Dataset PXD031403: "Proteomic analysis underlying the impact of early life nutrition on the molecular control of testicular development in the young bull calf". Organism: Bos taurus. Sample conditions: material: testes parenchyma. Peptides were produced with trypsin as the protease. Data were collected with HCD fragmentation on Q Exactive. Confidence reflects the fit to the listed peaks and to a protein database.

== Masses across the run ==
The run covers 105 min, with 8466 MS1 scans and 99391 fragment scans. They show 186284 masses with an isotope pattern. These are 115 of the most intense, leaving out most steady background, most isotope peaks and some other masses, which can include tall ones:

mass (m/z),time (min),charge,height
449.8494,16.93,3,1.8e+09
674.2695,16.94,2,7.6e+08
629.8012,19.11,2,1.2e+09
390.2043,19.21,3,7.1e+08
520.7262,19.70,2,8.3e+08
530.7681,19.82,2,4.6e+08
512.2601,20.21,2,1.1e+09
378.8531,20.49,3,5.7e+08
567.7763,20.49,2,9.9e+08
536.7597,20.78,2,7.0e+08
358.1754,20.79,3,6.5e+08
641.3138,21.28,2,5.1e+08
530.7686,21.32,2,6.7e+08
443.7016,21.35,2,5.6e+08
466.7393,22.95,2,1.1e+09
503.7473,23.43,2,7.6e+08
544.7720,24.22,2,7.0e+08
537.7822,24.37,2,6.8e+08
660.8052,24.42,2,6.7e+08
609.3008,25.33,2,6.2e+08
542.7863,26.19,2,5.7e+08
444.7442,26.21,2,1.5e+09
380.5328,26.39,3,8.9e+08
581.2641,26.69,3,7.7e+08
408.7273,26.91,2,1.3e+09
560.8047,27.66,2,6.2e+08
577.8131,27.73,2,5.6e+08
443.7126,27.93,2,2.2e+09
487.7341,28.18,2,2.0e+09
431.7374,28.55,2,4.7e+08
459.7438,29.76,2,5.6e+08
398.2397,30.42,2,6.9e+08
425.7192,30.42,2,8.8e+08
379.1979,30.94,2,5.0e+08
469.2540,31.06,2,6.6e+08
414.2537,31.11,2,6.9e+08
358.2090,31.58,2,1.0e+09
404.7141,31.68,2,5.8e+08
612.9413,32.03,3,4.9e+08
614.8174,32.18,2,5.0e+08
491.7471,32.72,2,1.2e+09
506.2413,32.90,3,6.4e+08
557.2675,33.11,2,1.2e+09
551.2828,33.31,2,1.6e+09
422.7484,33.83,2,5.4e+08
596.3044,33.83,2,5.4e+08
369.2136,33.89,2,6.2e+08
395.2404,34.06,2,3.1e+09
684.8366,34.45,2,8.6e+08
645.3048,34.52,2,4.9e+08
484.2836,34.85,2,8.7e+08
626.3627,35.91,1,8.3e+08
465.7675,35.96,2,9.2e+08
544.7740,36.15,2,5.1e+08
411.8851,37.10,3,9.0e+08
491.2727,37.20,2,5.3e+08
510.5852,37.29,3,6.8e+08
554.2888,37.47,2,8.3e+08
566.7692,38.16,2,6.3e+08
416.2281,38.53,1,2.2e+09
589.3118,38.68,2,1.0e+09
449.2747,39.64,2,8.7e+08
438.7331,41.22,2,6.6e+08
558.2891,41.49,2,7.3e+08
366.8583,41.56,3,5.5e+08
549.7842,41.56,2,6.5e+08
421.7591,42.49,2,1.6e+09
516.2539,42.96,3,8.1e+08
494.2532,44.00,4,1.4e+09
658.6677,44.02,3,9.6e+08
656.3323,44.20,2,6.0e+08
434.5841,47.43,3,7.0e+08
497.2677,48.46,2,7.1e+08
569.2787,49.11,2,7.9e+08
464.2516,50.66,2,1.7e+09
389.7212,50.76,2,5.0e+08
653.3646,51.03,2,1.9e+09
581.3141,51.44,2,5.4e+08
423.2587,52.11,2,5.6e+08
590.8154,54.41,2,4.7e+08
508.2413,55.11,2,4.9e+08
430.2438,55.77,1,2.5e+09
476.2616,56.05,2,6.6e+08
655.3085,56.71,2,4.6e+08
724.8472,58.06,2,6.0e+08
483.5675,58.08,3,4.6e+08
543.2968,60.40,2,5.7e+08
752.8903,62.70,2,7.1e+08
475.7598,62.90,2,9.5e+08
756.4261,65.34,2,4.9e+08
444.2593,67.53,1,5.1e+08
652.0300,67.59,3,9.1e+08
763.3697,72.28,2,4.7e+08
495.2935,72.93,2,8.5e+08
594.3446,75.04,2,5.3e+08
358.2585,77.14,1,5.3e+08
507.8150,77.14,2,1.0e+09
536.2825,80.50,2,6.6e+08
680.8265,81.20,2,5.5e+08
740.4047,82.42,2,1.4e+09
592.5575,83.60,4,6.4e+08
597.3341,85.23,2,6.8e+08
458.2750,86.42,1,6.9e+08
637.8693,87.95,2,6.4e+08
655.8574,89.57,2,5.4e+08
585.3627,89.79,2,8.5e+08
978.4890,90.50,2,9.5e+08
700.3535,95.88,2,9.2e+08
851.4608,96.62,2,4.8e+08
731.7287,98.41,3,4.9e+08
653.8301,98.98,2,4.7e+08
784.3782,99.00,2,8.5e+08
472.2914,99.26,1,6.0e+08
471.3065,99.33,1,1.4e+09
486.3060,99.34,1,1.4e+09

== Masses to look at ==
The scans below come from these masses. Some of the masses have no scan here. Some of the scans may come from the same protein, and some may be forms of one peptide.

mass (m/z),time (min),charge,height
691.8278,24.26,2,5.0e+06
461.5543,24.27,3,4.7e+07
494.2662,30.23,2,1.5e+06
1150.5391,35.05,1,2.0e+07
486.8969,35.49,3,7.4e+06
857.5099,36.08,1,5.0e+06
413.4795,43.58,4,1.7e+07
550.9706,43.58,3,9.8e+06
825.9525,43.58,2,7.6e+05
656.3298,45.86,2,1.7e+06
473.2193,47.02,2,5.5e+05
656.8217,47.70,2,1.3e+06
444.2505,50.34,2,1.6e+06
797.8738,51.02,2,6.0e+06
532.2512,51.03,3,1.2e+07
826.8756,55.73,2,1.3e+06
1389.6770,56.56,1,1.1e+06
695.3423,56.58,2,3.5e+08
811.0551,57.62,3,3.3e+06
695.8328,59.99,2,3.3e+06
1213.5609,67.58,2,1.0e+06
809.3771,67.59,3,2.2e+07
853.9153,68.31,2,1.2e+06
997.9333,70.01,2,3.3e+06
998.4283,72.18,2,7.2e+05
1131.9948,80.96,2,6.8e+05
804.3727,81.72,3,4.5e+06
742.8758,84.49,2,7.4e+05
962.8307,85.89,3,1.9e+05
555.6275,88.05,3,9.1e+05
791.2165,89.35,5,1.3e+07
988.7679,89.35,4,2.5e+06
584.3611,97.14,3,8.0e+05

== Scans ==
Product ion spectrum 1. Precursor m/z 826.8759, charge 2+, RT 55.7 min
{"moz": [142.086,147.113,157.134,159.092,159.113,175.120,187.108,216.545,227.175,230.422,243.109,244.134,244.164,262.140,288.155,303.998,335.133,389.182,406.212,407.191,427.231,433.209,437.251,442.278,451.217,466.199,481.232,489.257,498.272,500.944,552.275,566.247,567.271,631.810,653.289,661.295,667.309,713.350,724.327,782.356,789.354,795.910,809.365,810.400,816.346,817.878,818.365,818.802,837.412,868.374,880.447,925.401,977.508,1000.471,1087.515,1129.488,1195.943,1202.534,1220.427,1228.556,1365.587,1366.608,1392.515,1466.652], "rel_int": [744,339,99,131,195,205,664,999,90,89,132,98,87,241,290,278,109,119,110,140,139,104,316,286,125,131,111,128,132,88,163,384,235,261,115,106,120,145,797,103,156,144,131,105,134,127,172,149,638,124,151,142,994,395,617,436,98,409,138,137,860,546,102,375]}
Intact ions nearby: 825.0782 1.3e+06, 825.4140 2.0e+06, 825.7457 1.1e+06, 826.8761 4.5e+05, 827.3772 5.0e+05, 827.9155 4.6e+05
Candidate peptides:
1. K(+58.01)TYDSYLGDDYVR, leaning, 75%
From: Serotransferrin (TF, Q29443), if the peptide is right
Peak assignments: 159.11 (a1), 175.12 (y1), 288.16 (b2), 433.21 (b3-H2O), 437.25 (y3), 451.22 (b3), 552.28 (y4), 566.25 (b4), 653.29 (b5), 667.31 (y5), 724.33 (y6), 816.35 (b6), 817.88 (prec-H2O++), 818.37 (prec-NH3++), 837.41 (y7), 1000.47 (y8), 1087.52 (y9), 1202.53 (y10), 1365.59 (y11), 1466.65 (y12)

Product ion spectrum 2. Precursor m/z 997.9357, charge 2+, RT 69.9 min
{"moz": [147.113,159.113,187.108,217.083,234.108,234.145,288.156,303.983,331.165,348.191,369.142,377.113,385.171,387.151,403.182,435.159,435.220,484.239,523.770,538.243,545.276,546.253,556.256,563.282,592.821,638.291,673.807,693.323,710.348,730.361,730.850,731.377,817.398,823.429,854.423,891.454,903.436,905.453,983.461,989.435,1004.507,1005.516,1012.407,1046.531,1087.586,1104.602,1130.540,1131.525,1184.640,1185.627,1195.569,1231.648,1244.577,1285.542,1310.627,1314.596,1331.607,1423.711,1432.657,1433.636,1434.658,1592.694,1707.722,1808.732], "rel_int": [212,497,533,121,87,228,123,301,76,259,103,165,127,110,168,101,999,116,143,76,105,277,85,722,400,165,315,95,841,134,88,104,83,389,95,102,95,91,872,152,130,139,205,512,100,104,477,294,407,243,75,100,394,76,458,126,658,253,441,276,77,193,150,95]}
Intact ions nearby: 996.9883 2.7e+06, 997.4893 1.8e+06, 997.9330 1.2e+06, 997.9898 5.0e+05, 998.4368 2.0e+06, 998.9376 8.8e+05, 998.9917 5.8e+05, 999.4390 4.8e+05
Candidate peptides:
1. SVTDC(+57.02)TSNFC(+57.02)LFQSNSK, confident, 99%
From: Serotransferrin (TF, Q29443)
Peak assignments: 147.11 (y1), 159.11 (a2), 187.11 (b2), 217.08 (internal TD), 234.15 (y2), 288.16 (b3), 331.17 (y3-NH3), 348.19 (y3), 377.11 (internal TDC(+57.02)), 385.17 (b4-H2O), 403.18 (b4), 435.22 (y4), 545.28 (y5-H2O), 546.25 (y5-NH3), 563.28 (y5), 693.32 (y6-NH3), 710.35 (y6), 823.43 (y7), 983.46 (y8), 989.44 (prec-NH3++), 1012.41 (b9), 1130.54 (y9), 1244.58 (y10), 1285.54 (b11), 1314.60 (y11-NH3), 1331.61 (y11), 1432.66 (y12), 1592.69 (y13), 1707.72 (y14), 1808.73 (y15)

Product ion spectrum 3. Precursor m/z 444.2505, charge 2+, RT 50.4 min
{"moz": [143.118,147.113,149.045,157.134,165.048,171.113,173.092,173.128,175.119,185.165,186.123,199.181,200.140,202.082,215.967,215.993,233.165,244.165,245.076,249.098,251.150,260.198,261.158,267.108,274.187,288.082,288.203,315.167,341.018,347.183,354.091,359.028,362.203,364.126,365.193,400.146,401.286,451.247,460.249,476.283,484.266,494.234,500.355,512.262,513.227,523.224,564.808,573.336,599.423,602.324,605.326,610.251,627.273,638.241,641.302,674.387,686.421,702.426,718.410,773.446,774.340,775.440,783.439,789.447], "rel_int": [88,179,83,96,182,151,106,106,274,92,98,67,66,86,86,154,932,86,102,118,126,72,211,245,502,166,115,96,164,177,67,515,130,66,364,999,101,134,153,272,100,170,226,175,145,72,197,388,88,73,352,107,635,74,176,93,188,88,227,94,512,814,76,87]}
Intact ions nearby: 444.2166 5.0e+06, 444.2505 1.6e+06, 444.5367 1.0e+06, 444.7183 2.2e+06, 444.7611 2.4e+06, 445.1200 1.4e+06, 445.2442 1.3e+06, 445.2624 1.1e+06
Candidate peptides:
1. NSLLADVR, fairly confident, 90%
From: Interferon-induced protein 44-like (IFI44L, E1BF69)
Peak assignments: 175.12 (y1), 202.08 (b2), 274.19 (y2), 315.17 (b3), 460.25 (y4), 573.34 (y5), 686.42 (y6), 773.45 (y7)

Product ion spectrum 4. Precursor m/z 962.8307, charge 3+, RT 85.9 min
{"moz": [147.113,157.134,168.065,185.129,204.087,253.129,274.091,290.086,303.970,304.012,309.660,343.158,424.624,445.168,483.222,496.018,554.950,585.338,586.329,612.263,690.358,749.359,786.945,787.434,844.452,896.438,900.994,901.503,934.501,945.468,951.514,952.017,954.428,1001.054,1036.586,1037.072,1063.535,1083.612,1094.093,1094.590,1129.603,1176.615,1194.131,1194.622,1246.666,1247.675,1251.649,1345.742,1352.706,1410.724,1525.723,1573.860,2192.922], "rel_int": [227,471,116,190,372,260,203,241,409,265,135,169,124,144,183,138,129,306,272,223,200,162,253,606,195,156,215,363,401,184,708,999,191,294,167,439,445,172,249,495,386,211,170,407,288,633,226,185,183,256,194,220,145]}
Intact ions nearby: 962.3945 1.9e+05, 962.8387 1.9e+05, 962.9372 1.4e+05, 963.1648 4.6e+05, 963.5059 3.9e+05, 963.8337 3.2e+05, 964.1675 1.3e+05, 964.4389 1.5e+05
Candidate peptides:
1. AISNNEADAVTLDGGLVYEAGLKPNNLK, confident, 99%
From: Serotransferrin (TF, Q29443)
Peak assignments: 147.11 (y1), 157.13 (a2), 185.13 (b2), 343.16 (internal LDGG), 445.17 (internal SNNE), 483.22 (b5-NH3), 585.34 (y5), 612.26 (b6-NH3), 786.95 (y15++), 844.45 (y16++), 900.99 (y17++), 901.50 (y17++ isotope), 951.51 (y18++), 952.02 (y18++ isotope), 1001.05 (y19++), 1036.59 (y20++), 1083.61 (y10), 1094.09 (y21++), 1094.59 (y21++ isotope), 1129.60 (y22++), 1194.13 (y23++), 1246.67 (y11), 1345.74 (y12)

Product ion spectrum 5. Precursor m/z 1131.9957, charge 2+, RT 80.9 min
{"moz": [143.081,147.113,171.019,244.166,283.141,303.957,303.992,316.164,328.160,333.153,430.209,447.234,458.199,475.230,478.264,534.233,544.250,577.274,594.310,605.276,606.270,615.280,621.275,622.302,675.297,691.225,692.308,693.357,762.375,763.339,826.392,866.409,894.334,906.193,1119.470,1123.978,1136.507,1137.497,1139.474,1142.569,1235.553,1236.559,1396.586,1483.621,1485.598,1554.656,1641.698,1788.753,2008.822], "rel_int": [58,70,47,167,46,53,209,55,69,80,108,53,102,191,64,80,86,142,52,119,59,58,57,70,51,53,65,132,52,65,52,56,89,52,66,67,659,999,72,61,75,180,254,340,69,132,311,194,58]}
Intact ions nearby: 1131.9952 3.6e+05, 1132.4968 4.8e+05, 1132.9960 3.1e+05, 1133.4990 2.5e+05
Candidate peptides: unidentified

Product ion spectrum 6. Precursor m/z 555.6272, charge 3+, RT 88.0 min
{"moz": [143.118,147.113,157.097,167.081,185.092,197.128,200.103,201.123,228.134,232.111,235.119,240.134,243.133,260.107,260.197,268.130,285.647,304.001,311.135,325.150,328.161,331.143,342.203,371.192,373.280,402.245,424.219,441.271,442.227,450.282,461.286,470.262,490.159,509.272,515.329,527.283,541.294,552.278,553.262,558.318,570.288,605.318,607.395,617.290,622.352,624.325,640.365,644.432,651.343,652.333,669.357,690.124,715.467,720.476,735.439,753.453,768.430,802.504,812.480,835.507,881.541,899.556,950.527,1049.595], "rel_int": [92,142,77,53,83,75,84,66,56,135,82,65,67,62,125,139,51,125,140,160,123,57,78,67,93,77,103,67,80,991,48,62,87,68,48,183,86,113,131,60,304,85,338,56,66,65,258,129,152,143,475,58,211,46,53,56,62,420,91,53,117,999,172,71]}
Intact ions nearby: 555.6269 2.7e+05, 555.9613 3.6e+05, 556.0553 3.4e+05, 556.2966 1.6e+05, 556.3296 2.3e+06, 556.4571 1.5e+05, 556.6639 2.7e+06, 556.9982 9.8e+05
Candidate peptides:
1. EGVGLC(+57.02)VDDIPHILK, confident, 99%
From: Interferon-induced protein 44-like (IFI44L, E1BF69)
Peak assignments: 147.11 (y1), 260.20 (y2), 268.13 (b3-H2O), 325.15 (b4-H2O), 373.28 (y3), 605.32 (y10++), 607.40 (y5), 720.48 (y6), 835.51 (y7), 950.53 (y8), 1049.60 (y9)
Likely also present: QAQIEVVPSASALIIK, charge 3, m/z 556.33; its peaks: 200.10 (b2), 328.16 (b3), 570.29 (b5), 644.43 (y6), 669.36 (b6), 715.47 (y7), 802.50 (y8), 899.56 (y9)

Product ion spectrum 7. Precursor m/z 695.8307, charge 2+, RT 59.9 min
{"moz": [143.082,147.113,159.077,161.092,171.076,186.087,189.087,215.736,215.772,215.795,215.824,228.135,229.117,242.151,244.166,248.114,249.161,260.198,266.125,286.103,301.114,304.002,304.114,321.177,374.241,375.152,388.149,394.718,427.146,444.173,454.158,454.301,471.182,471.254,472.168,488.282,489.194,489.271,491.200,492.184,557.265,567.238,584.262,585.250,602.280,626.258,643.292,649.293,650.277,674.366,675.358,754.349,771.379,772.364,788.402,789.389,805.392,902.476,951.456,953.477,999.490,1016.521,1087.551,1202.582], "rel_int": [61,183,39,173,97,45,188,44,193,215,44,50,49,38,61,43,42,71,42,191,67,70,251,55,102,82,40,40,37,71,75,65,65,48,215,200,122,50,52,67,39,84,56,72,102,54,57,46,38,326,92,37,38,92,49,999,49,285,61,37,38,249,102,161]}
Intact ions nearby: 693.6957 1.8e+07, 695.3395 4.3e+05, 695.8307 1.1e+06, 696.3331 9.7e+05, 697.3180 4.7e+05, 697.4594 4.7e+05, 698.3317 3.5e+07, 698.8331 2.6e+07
Candidate peptides:
1. TSDANIN(+0.98)WNNLK, fairly confident, 85%
2. TSDANINWN(+0.98)NLK, doubtful, 10%
From: Serotransferrin (TF, Q29443)
Peak assignments, taking the likeliest candidate: 147.11 (y1), 161.09 (a2), 171.08 (b2-H2O), 186.09 (internal AN), 189.09 (b2), 228.14 (internal NI), 229.12 (internal IN(+0.98)), 260.20 (y2), 286.10 (b3-H2O), 301.11 (internal DAN), 304.11 (b3), 374.24 (y3), 375.15 (b4), 388.15 (internal SDAN), 471.18 (b5-H2O), 471.25 (y4-NH3), 472.17 (b5-NH3), 488.28 (y4), 489.19 (b5), 584.26 (b6-H2O), 585.25 (b6-NH3), 602.28 (b6), 674.37 (y5), 772.36 (y6-NH3), 789.39 (y6), 902.48 (y7), 999.49 (y8-NH3), 1016.52 (y8), 1087.55 (y9), 1202.58 (y10)

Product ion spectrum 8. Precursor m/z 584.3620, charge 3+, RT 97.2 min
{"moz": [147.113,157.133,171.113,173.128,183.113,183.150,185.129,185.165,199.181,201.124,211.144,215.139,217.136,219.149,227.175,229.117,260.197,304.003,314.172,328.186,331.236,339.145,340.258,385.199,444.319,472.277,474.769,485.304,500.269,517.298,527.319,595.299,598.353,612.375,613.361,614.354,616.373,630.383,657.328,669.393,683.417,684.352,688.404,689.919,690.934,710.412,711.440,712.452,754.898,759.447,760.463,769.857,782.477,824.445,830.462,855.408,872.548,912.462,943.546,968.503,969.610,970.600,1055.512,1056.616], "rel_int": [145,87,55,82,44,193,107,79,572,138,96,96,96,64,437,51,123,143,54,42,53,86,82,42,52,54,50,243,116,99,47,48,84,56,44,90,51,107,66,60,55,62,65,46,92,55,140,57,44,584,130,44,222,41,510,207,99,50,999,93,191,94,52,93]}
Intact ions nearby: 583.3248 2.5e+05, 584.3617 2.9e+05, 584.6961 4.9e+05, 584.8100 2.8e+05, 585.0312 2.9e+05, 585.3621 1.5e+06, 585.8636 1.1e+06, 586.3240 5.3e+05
Candidate peptides:
1. IAAKLDVAPISDIIAIK, confident, 99%
From: Electron transfer flavoprotein subunit alpha, mitochondrial (ETFA, Q2KJE4)
Peak assignments: 147.11 (y1), 157.13 (a2), 185.13 (b2), 260.20 (y2), 328.19 (internal LDV), 331.24 (y3), 444.32 (y4), 485.30 (y9++), 612.38 (b6), 711.44 (b7), 782.48 (b8), 872.55 (y8), 969.61 (y9)
Likely also present: ILLAELEQLK, charge 2, m/z 585.36; its peaks: 227.18 (b2), 340.26 (b3), 517.30 (y4), 630.38 (y5), 830.46 (y7), 943.55 (y8)

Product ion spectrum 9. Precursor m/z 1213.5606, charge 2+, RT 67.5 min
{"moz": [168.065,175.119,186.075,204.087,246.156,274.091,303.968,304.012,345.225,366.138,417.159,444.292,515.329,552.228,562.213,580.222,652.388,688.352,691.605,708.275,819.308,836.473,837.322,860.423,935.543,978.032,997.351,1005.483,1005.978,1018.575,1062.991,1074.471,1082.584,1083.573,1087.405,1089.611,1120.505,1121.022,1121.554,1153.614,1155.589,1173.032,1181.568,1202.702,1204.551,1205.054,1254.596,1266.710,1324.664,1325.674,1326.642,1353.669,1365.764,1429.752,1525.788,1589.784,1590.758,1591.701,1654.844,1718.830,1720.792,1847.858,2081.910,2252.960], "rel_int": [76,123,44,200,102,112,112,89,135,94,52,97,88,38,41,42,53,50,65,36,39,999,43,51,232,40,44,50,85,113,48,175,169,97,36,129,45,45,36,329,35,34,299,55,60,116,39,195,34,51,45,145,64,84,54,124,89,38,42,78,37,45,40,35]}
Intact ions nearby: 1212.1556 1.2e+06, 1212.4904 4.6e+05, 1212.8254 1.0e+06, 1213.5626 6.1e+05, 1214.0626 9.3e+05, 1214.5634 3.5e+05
Candidate peptides:
1. SVDDYQEC(+57.02)YLAM(+15.99)VPSHAVVAR, confident, 99%
From: Serotransferrin (TF, Q29443)
Peak assignments: 175.12 (y1), 246.16 (y2), 345.23 (y3), 417.16 (b4), 444.29 (y4), 515.33 (y5), 552.23 (a5), 562.21 (b5-H2O), 580.22 (b5), 652.39 (y6), 708.28 (b6), 819.31 (b7-H2O), 836.47 (y8), 837.32 (b7), 935.54 (y9), 997.35 (b8), 1005.48 (y17++), 1005.98 (y17++ isotope), 1018.58 (y10-CH4SO), 1062.99 (y18++), 1082.58 (y10), 1089.61 (y11-CH4SO), 1120.51 (y19++), 1153.61 (y11), 1202.70 (y12-CH4SO), 1204.55 (prec-H2O++), 1205.05 (prec-NH3++), 1266.71 (y12), 1365.76 (y13-CH4SO), 1429.75 (y13), 1525.79 (y14-CH4SO), 1589.78 (y14), 1654.84 (y15-CH4SO), 1718.83 (y15), 2081.91 (b18)

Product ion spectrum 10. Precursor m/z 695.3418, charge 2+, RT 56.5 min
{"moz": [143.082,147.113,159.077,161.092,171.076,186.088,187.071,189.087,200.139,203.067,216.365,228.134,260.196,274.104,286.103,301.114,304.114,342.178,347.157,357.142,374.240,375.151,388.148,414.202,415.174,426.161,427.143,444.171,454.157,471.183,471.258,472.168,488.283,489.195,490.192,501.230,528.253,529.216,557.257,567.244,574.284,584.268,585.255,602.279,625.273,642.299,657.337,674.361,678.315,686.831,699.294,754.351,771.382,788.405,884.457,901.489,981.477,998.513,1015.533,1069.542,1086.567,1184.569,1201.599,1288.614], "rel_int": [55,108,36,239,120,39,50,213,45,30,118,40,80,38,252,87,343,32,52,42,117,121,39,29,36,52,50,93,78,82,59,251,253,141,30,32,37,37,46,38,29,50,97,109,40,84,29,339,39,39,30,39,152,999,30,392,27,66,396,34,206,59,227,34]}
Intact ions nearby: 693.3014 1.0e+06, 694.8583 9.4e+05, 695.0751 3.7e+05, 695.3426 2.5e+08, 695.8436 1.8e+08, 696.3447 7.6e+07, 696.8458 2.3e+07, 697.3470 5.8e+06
Against scan 7, the neutral mass is about 0.98 Da lighter. Recurring here: that scan's b4, b5, b6, y1, y2, y3, y4 and y5. Shifted by that mass: scan 7's y6 to 788.41, y7 to 901.49, y8 to 1015.53, y9 to 1086.57, y10 to 1201.60.
Candidate peptides:
1. TSDANINWNNLK, confident, 99%
From: Serotransferrin (TF, Q29443)
Peak assignments: 147.11 (y1), 159.08 (internal DA-CO), 161.09 (a2), 171.08 (b2-H2O), 186.09 (internal AN), 187.07 (internal DA), 189.09 (b2), 200.14 (internal NI-CO), 203.07 (internal SD), 228.13 (internal NI), 260.20 (y2), 274.10 (internal SDA), 286.10 (b3-H2O), 301.11 (internal DAN), 304.11 (b3), 342.18 (internal NIN), 347.16 (a4), 357.14 (b4-H2O), 374.24 (y3), 375.15 (b4), 388.15 (internal SDAN), 415.17 (internal NWN), 471.18 (b5-H2O), 471.26 (y4-NH3), 472.17 (b5-NH3), 488.28 (y4), 489.20 (b5), 528.25 (internal NINW), 529.22 (internal NWNN), 574.28 (a6), 584.27 (b6-H2O), 585.26 (b6-NH3), 602.28 (b6), 657.34 (y5-NH3), 674.36 (y5), 686.83 (prec-NH3++), 699.29 (b7-NH3), 771.38 (y6-NH3), 788.41 (y6), 884.46 (y7-NH3), 901.49 (y7), 998.51 (y8-NH3), 1015.53 (y8), 1069.54 (y9-NH3), 1086.57 (y9), 1184.57 (y10-NH3), 1201.60 (y10)

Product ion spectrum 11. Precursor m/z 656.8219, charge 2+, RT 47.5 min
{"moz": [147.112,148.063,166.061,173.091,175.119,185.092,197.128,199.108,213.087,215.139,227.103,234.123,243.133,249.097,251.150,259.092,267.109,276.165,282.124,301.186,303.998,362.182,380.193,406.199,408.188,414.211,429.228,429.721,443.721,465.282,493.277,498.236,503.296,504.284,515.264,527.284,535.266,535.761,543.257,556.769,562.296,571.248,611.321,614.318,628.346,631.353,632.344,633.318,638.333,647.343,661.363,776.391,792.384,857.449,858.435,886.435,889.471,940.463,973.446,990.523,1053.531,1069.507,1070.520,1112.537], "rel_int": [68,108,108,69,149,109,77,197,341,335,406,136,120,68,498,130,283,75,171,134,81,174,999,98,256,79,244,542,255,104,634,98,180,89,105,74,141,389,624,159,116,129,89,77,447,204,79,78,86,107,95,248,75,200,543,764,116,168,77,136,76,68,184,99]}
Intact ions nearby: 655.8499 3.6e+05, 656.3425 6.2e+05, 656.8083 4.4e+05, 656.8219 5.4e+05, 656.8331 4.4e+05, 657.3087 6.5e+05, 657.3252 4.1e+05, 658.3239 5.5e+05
Candidate peptides:
1. ELPDPQ(+0.98)ESIQR, leaning, 80%
2. ELPDPQESIQ(+0.98)R, doubtful, 15%
From: Serotransferrin (TF, Q29443)
Peak assignments, taking the likeliest candidate: 175.12 (y1), 215.14 (a2), 243.13 (b2), 429.72 (y7++), 503.30 (y4), 535.76 (y9++), 614.32 (y5-H2O), 632.34 (y5), 858.44 (y7), 973.45 (y8), 1070.52 (y9)

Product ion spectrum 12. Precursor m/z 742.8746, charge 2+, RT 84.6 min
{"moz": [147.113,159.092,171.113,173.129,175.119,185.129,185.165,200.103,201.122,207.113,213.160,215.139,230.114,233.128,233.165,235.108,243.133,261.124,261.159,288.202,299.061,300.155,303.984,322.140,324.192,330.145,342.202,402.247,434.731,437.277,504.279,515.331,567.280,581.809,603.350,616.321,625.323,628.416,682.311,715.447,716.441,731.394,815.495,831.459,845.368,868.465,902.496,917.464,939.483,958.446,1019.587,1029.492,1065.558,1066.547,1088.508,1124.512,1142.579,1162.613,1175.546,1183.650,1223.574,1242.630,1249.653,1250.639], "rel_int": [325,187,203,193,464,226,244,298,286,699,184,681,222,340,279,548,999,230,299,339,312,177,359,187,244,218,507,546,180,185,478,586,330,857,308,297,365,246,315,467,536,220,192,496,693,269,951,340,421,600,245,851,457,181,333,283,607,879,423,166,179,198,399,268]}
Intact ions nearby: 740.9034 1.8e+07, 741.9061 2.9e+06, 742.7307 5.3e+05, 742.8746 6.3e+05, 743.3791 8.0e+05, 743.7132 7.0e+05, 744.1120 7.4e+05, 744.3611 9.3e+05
Candidate peptides:
1. AYSPYADLVSEIR picked at isotope +1, confident, 99%
From: Interferon-induced protein 44-like (IFI44L, E1BF69)
Peak assignments: 175.12 (y1), 207.11 (a2), 235.11 (b2), 288.20 (y2), 300.16 (internal ADL), 322.14 (b3), 504.28 (y4), 581.81 (y10++), 603.35 (y5), 616.32 (y11-H2O++), 625.32 (y11++), 831.46 (y7), 902.50 (y8), 1065.56 (y9), 1162.61 (y10), 1249.65 (y11)

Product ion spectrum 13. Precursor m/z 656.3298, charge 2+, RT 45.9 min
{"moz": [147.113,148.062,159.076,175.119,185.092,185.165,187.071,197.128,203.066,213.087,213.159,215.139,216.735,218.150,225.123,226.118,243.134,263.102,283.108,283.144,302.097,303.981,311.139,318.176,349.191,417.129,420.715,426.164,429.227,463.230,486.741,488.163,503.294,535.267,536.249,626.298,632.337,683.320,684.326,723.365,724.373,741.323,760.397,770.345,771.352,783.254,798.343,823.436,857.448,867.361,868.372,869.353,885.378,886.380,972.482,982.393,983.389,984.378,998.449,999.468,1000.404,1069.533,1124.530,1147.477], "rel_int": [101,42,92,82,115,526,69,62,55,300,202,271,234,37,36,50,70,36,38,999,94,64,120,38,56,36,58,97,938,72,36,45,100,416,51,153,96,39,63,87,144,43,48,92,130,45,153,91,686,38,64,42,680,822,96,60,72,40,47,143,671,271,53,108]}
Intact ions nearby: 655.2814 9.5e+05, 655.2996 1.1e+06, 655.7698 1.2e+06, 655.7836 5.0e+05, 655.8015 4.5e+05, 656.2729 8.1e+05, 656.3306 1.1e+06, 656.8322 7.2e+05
Candidate peptides:
1. ELPDPQESIQR, confident, 99%
From: Serotransferrin (TF, Q29443)
Peak assignments: 175.12 (y1), 215.14 (a2), 225.12 (b2-H2O), 243.13 (b2), 420.72 (y7-NH3++), 429.23 (y7++), 486.74 (y8++), 503.29 (y4), 535.27 (y9++), 632.34 (y5), 760.40 (y6), 857.45 (y7), 972.48 (y8), 1069.53 (y9)
Likely also present: YFDSGDYNMAK, charge 2, m/z 655.77; its peaks: 147.11 (y1), 218.15 (y2), 311.14 (b2), 349.19 (y3), 426.16 (b3), 463.23 (y4), 626.30 (y5), 741.32 (y6), 798.34 (y7), 885.38 (y8), 1000.40 (y9), 1147.48 (y10)

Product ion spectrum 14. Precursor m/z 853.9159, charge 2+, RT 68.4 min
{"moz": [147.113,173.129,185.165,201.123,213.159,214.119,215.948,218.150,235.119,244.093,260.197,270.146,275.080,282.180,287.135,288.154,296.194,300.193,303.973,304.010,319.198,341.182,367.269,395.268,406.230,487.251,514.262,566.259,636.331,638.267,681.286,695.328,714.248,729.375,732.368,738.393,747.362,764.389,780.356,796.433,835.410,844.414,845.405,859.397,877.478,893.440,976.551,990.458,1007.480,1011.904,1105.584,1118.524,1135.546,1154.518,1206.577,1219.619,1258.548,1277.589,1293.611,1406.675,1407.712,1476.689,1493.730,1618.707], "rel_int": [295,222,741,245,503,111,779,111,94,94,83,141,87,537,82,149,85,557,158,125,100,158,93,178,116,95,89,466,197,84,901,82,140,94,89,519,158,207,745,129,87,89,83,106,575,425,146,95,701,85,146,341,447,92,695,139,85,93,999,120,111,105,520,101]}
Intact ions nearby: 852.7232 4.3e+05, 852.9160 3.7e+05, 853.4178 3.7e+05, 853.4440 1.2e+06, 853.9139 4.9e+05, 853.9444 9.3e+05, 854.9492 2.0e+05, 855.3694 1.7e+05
Candidate peptides:
1. VNNC(+57.02)NEVLQDNFLK, confident, 99%
From: Interferon-induced protein 44-like (IFI44L, E1BF69)
Peak assignments: 147.11 (y1), 214.12 (b2), 260.20 (y2), 636.33 (y5), 714.25 (b6-NH3), 747.36 (y12++), 764.39 (y6), 845.41 (prec-NH3++), 877.48 (y7), 976.55 (y8), 1105.58 (y9), 1219.62 (y10), 1476.69 (y12-NH3), 1493.73 (y12)

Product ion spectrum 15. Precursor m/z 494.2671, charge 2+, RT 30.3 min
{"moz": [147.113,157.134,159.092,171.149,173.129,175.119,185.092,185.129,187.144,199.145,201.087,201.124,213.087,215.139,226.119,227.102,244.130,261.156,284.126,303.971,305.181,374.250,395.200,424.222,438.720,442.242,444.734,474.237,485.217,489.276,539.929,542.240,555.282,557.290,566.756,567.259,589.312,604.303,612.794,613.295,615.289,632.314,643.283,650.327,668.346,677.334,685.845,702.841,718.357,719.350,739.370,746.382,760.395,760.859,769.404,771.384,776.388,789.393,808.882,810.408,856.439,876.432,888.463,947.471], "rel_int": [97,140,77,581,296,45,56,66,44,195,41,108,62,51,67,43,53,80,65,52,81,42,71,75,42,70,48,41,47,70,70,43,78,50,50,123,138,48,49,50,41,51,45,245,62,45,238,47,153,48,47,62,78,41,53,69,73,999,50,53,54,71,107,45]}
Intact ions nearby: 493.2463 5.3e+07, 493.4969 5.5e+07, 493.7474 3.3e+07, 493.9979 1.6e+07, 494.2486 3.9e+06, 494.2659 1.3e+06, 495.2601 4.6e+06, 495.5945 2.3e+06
Candidate peptides:
1. VVAEFHGTK, confident, 99%
From: Serotransferrin (TF, Q29443)
Peak assignments: 147.11 (y1), 171.15 (a2), 199.15 (b2), 201.09 (internal AE), 305.18 (y3), 395.20 (y7++), 442.24 (y4), 444.73 (y8++), 485.22 (internal AEFH), 589.31 (y5), 718.36 (y6), 771.38 (y7-H2O), 789.39 (y7), 888.46 (y8)

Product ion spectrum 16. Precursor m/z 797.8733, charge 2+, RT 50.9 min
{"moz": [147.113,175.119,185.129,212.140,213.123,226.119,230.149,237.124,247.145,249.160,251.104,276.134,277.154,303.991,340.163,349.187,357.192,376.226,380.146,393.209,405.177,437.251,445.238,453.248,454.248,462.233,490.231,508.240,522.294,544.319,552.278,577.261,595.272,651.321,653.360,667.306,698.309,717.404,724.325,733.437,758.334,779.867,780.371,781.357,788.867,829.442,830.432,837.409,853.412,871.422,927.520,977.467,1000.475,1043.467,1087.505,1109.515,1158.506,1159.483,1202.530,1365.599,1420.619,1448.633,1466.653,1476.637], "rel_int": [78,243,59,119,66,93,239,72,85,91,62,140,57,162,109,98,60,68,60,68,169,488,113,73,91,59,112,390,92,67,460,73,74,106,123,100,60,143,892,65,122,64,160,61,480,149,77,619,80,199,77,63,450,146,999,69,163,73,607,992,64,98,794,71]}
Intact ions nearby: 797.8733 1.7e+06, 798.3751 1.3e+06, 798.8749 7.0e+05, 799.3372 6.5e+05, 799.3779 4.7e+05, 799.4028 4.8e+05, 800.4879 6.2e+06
Candidate peptides:
1. KTYDSYLGDDYVR, confident, 99%
From: Serotransferrin (TF, Q29443)
Peak assignments: 175.12 (y1), 212.14 (b2-H2O), 213.12 (b2-NH3), 230.15 (b2), 249.16 (internal YL-CO), 251.10 (internal SY), 277.15 (internal YL), 380.15 (internal TYD), 393.21 (b3), 437.25 (y3), 490.23 (b4-H2O), 508.24 (b4), 552.28 (y4), 577.26 (b5-H2O), 595.27 (b5), 667.31 (y5), 724.33 (y6), 758.33 (b6), 788.87 (prec-H2O++), 837.41 (y7), 853.41 (b7-H2O), 871.42 (b7), 1000.48 (y8), 1043.47 (b9), 1087.51 (y9), 1158.51 (b10), 1202.53 (y10), 1365.60 (y11), 1420.62 (b12), 1448.63 (y12-H2O), 1466.65 (y12)

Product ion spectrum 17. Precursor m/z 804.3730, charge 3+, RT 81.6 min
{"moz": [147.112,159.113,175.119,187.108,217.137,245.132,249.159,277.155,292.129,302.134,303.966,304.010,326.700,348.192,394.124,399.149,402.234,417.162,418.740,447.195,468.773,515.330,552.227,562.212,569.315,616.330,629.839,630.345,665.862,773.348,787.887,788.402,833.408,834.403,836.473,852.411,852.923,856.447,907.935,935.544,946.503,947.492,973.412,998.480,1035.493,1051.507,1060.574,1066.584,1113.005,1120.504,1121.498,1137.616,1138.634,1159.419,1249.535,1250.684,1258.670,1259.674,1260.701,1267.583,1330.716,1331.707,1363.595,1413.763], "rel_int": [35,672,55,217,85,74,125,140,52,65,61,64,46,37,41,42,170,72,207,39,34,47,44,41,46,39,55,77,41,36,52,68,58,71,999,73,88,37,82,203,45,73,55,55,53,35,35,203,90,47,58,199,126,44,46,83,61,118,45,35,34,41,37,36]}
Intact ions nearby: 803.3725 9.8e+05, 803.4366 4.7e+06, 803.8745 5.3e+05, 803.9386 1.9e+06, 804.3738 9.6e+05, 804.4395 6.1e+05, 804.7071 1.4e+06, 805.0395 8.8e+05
Relative to scan 9, the neutral mass is about 15.01 Da lighter. Shared peaks include scan 9's b4, y1, y5, y8 and y9. Shifted by that mass, divided by the ion's charge: that scan's y19++ to 1113.01.
Candidate peptides:
1. SVDDYQ(+0.98)EC(+57.02)YLAMVPSHAVVAR, tentative, 60%
From: Serotransferrin (TF, Q29443), if the peptide is right
Peak assignments: 159.11 (a2), 175.12 (y1), 187.11 (b2), 249.16 (internal YL-CO), 277.16 (internal YL), 302.13 (b3), 326.70 (y6++), 348.19 (internal YLA), 394.12 (internal DDY), 399.15 (b4-H2O), 417.16 (b4), 418.74 (y8++), 515.33 (y5), 562.21 (b5-H2O), 569.32 (y11++), 836.47 (y8), 907.94 (y16-NH3++), 935.54 (y9), 1066.58 (y10), 1113.01 (y19++), 1137.62 (y11), 1413.76 (y13)

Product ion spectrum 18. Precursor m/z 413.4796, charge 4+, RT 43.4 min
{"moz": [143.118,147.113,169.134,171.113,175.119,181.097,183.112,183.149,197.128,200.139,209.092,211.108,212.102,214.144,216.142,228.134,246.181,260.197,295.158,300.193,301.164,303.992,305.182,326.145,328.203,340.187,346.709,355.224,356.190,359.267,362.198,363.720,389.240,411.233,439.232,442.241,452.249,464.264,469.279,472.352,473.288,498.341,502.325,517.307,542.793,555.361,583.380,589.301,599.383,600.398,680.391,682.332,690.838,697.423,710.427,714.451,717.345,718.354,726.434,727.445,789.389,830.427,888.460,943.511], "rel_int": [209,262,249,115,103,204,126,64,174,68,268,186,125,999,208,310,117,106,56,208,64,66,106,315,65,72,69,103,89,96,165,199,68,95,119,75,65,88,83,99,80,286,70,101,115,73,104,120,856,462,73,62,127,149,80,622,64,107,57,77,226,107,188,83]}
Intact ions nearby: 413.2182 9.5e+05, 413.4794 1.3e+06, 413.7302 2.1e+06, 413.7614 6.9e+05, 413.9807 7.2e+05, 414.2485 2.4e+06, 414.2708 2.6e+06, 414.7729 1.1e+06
Against scan 15, the neutral mass is about 663.37 Da heavier. Recurring here: that scan's y1, y3, y4, y6, y7 and y8.
Candidate peptides:
1. PNNLKPVVAEFHGTK, confident, 99%
From: Serotransferrin (TF, Q29443)
Peak assignments: 147.11 (y1), 212.10 (b2), 295.16 (y5++), 305.18 (y3), 326.15 (b3), 362.20 (y10+++), 411.23 (a4), 439.23 (b4), 442.24 (y4), 542.79 (y10++), 718.35 (y6), 789.39 (y7), 888.46 (y8)

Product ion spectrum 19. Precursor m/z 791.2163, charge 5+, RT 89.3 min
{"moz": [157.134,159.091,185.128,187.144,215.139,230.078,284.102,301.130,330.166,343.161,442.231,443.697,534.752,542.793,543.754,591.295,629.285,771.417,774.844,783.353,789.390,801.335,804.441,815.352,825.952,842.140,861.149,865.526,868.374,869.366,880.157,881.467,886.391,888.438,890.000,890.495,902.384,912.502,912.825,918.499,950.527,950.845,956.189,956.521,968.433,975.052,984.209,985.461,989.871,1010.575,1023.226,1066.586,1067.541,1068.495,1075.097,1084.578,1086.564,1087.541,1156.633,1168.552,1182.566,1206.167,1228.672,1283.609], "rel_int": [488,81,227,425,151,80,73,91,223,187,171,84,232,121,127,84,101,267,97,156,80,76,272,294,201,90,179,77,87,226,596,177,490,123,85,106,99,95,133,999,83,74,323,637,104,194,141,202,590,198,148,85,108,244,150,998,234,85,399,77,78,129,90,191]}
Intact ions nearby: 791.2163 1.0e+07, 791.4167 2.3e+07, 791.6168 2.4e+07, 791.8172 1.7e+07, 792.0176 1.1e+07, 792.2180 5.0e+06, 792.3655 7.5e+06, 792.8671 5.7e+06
Candidate peptides:
1. AISNNEADAVTLDGGLVYEAGLKPNNLKPVVAEFHGTK, confident, 99%
From: Serotransferrin (TF, Q29443)
Peak assignments: 157.13 (a2), 185.13 (b2), 187.14 (internal TL-CO), 215.14 (internal TL), 230.08 (internal DGG), 330.17 (internal TLD), 343.16 (internal LDGG), 542.79 (y10++), 629.29 (b6), 771.42 (y21+++), 789.39 (y7), 804.44 (y22+++), 815.35 (b8), 825.95 (y15++), 842.14 (y23+++), 861.15 (y24+++), 868.37 (b9-H2O), 869.37 (b9-NH3), 880.16 (y25+++), 886.39 (b9), 890.00 (y16++), 890.50 (y16++ isotope), 918.50 (y26+++), 956.19 (y27+++), 956.52 (y27+++ isotope), 968.43 (b10-NH3), 975.05 (y18++), 985.46 (b10), 989.87 (y28+++), 1010.58 (y19++), 1066.59 (y10-H2O), 1067.54 (y10-NH3), 1068.50 (b11-H2O), 1075.10 (y20++), 1084.58 (y10), 1156.63 (y21++), 1182.57 (b12-NH3), 1206.17 (y22++)

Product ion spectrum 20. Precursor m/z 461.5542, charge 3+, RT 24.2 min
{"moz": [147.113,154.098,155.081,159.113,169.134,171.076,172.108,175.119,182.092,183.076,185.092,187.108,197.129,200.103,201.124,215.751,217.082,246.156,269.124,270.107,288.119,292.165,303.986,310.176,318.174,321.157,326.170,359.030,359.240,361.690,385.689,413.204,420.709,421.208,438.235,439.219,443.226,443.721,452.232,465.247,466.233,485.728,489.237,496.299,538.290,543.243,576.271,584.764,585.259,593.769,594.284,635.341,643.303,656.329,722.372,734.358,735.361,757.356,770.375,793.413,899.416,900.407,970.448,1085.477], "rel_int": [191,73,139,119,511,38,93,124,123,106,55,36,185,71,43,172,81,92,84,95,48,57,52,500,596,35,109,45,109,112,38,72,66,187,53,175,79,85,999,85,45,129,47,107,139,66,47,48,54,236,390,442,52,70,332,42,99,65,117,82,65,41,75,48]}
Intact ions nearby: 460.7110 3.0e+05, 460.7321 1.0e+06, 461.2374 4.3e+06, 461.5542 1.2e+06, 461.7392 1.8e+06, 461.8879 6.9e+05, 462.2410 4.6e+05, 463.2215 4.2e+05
Candidate peptides:
1. PVTDAENC(+57.02)HLAR, confident, 99%
From: Serotransferrin (TF, Q29443)
Peak assignments: 169.13 (a2), 175.12 (y1), 197.13 (b2), 246.16 (y2), 270.11 (internal TDA-H2O), 288.12 (internal TDA), 359.24 (y3), 385.69 (y6++), 413.20 (b4), 466.23 (b5-H2O), 485.73 (y8++), 496.30 (y4), 543.24 (y9++), 584.76 (y10-H2O++), 585.26 (y10-NH3++), 593.77 (y10++), 643.30 (y11++), 656.33 (y5), 770.38 (y6), 899.42 (y7), 970.45 (y8), 1085.48 (y9)

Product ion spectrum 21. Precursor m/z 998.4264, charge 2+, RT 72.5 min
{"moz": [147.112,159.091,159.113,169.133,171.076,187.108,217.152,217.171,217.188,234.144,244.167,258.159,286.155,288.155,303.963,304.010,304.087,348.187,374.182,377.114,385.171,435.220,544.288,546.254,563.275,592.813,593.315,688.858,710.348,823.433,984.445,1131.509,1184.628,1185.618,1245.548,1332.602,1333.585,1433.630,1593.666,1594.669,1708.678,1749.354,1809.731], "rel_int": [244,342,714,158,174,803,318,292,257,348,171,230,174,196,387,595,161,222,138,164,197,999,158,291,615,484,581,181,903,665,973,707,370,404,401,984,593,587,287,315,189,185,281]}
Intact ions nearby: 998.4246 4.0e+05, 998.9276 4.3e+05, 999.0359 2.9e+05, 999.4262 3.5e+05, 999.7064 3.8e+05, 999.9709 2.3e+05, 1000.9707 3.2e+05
Candidate peptides: not identified

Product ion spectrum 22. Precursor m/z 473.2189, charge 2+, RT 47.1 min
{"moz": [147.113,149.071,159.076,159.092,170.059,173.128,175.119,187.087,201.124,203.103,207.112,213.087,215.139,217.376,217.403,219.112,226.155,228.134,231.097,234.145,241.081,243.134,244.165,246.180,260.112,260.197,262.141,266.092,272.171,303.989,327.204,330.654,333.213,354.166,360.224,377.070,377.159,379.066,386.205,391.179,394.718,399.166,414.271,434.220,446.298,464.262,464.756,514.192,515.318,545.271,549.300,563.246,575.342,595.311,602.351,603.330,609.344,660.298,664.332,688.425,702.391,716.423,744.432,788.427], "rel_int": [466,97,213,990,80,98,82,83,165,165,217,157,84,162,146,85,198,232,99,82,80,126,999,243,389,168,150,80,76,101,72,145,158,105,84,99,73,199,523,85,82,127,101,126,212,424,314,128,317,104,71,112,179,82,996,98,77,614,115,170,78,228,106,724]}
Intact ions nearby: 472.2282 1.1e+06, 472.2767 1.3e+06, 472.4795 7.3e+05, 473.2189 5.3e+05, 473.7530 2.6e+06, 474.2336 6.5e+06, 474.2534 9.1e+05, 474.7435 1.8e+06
Candidate peptides:
1. GDIPWDDK, confident, 98%
From: Mitochondrial inner membrane m-AAA protease component AFG3L2 (AFG3L2, Q2KJI7)
Peak assignments: 147.11 (y1), 159.09 (W immonium), 262.14 (y2), 330.65 (y5++), 563.25 (y4), 660.30 (y5)

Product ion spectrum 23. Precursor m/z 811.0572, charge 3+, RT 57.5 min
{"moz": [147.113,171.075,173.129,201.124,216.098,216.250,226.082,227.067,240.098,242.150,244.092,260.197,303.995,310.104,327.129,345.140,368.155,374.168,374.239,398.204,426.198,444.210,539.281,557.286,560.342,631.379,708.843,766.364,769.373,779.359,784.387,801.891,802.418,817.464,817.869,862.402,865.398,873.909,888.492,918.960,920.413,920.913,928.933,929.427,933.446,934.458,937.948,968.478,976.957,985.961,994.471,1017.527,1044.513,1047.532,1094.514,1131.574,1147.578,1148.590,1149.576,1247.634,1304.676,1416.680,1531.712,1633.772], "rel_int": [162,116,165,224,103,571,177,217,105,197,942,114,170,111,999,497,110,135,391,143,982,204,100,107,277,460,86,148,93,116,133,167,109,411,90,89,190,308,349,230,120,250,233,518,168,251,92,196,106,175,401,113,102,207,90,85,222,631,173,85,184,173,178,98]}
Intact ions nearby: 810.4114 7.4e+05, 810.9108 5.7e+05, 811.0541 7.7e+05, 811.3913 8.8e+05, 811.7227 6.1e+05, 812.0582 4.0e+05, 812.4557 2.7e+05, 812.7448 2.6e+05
Candidate peptides:
1. DQTVIQNTDGNNNEAWAK(+58.01)NLK, leaning, 75%
From: Serotransferrin (TF, Q29443), if the peptide is right
Peak assignments: 147.11 (y1), 173.13 (internal TV-CO), 201.12 (internal TV), 216.10 (a2), 226.08 (b2-H2O), 227.07 (b2-NH3), 242.15 (internal IQ), 244.09 (b2), 260.20 (y2), 327.13 (b3-H2O), 345.14 (b3), 374.24 (y3), 426.20 (b4-H2O), 444.21 (b4), 539.28 (b5-H2O), 557.29 (b5), 560.34 (y4), 631.38 (y5), 708.84 (y12++), 766.36 (y13++), 817.46 (y6), 865.40 (y15-NH3++), 873.91 (y15++), 888.49 (y7), 928.93 (y16-H2O++), 929.43 (y16-NH3++), 937.95 (y16++), 985.96 (y17-NH3++), 994.47 (y17++), 1017.53 (y8), 1094.51 (y19++), 1131.57 (y9), 1149.58 (y20-H2O++), 1416.68 (y12), 1531.71 (y13)

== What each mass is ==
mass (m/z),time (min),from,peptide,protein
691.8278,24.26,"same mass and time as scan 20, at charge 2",PVTDAENC(+57.02)HLAR,TF
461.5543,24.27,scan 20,PVTDAENC(+57.02)HLAR,TF
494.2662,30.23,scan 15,VVAEFHGTK,TF
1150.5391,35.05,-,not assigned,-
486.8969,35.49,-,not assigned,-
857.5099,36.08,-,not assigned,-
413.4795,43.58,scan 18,PNNLKPVVAEFHGTK,TF
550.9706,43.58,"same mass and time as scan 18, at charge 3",PNNLKPVVAEFHGTK,TF
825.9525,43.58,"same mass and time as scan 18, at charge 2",PNNLKPVVAEFHGTK,TF
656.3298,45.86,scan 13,ELPDPQESIQR,TF
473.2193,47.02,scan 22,GDIPWDDK,AFG3L2
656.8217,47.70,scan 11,ELPDPQ(+0.98)ESIQR (site uncertain),TF
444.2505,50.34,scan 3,NSLLADVR,IFI44L
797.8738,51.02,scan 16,KTYDSYLGDDYVR,TF
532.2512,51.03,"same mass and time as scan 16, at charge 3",KTYDSYLGDDYVR,TF
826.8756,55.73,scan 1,K(+58.01)TYDSYLGDDYVR (uncertain),"TF, if the peptide is right"
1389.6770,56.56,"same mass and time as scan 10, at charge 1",TSDANINWNNLK,TF
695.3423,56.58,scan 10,TSDANINWNNLK,TF
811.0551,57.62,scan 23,DQTVIQNTDGNNNEAWAK(+58.01)NLK (uncertain),"TF, if the peptide is right"
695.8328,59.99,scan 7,TSDANIN(+0.98)WNNLK (site uncertain),TF
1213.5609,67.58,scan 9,SVDDYQEC(+57.02)YLAM(+15.99)VPSHAVVAR,TF
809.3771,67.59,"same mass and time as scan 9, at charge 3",SVDDYQEC(+57.02)YLAM(+15.99)VPSHAVVAR,TF
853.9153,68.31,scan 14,VNNC(+57.02)NEVLQDNFLK,IFI44L
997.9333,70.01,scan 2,SVTDC(+57.02)TSNFC(+57.02)LFQSNSK,TF
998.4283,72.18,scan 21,not assigned,-
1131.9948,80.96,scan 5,not assigned,-
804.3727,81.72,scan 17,SVDDYQ(+0.98)EC(+57.02)YLAMVPSHAVVAR (uncertain),"TF, if the peptide is right"
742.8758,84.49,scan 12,AYSPYADLVSEIR picked at isotope +1,IFI44L
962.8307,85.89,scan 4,AISNNEADAVTLDGGLVYEAGLKPNNLK,TF
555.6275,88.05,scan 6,EGVGLC(+57.02)VDDIPHILK,IFI44L
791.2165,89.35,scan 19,AISNNEADAVTLDGGLVYEAGLKPNNLKPVVAEFHGTK,TF
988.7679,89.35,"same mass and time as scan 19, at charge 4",AISNNEADAVTLDGGLVYEAGLKPNNLKPVVAEFHGTK,TF
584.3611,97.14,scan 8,IAAKLDVAPISDIIAIK,ETFA

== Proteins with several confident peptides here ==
- Scans 2, 4, 7, 9, 10, 11, 13, 15, 16, 18, 19 and 20: 10 peptides of Serotransferrin (TF, Q29443). These scans cover residues 69-106, 156-166, 257-277, 457-468, 596-607, 637-653 and 670-682 of its 704 residues. Scans 1, 17 and 23 may belong here too.
- Scans 3, 6, 12 and 14: 4 peptides of Interferon-induced protein 44-like (IFI44L, E1BF69). These scans cover residues 181-201, 272-286 and 362-375 of its 441 residues.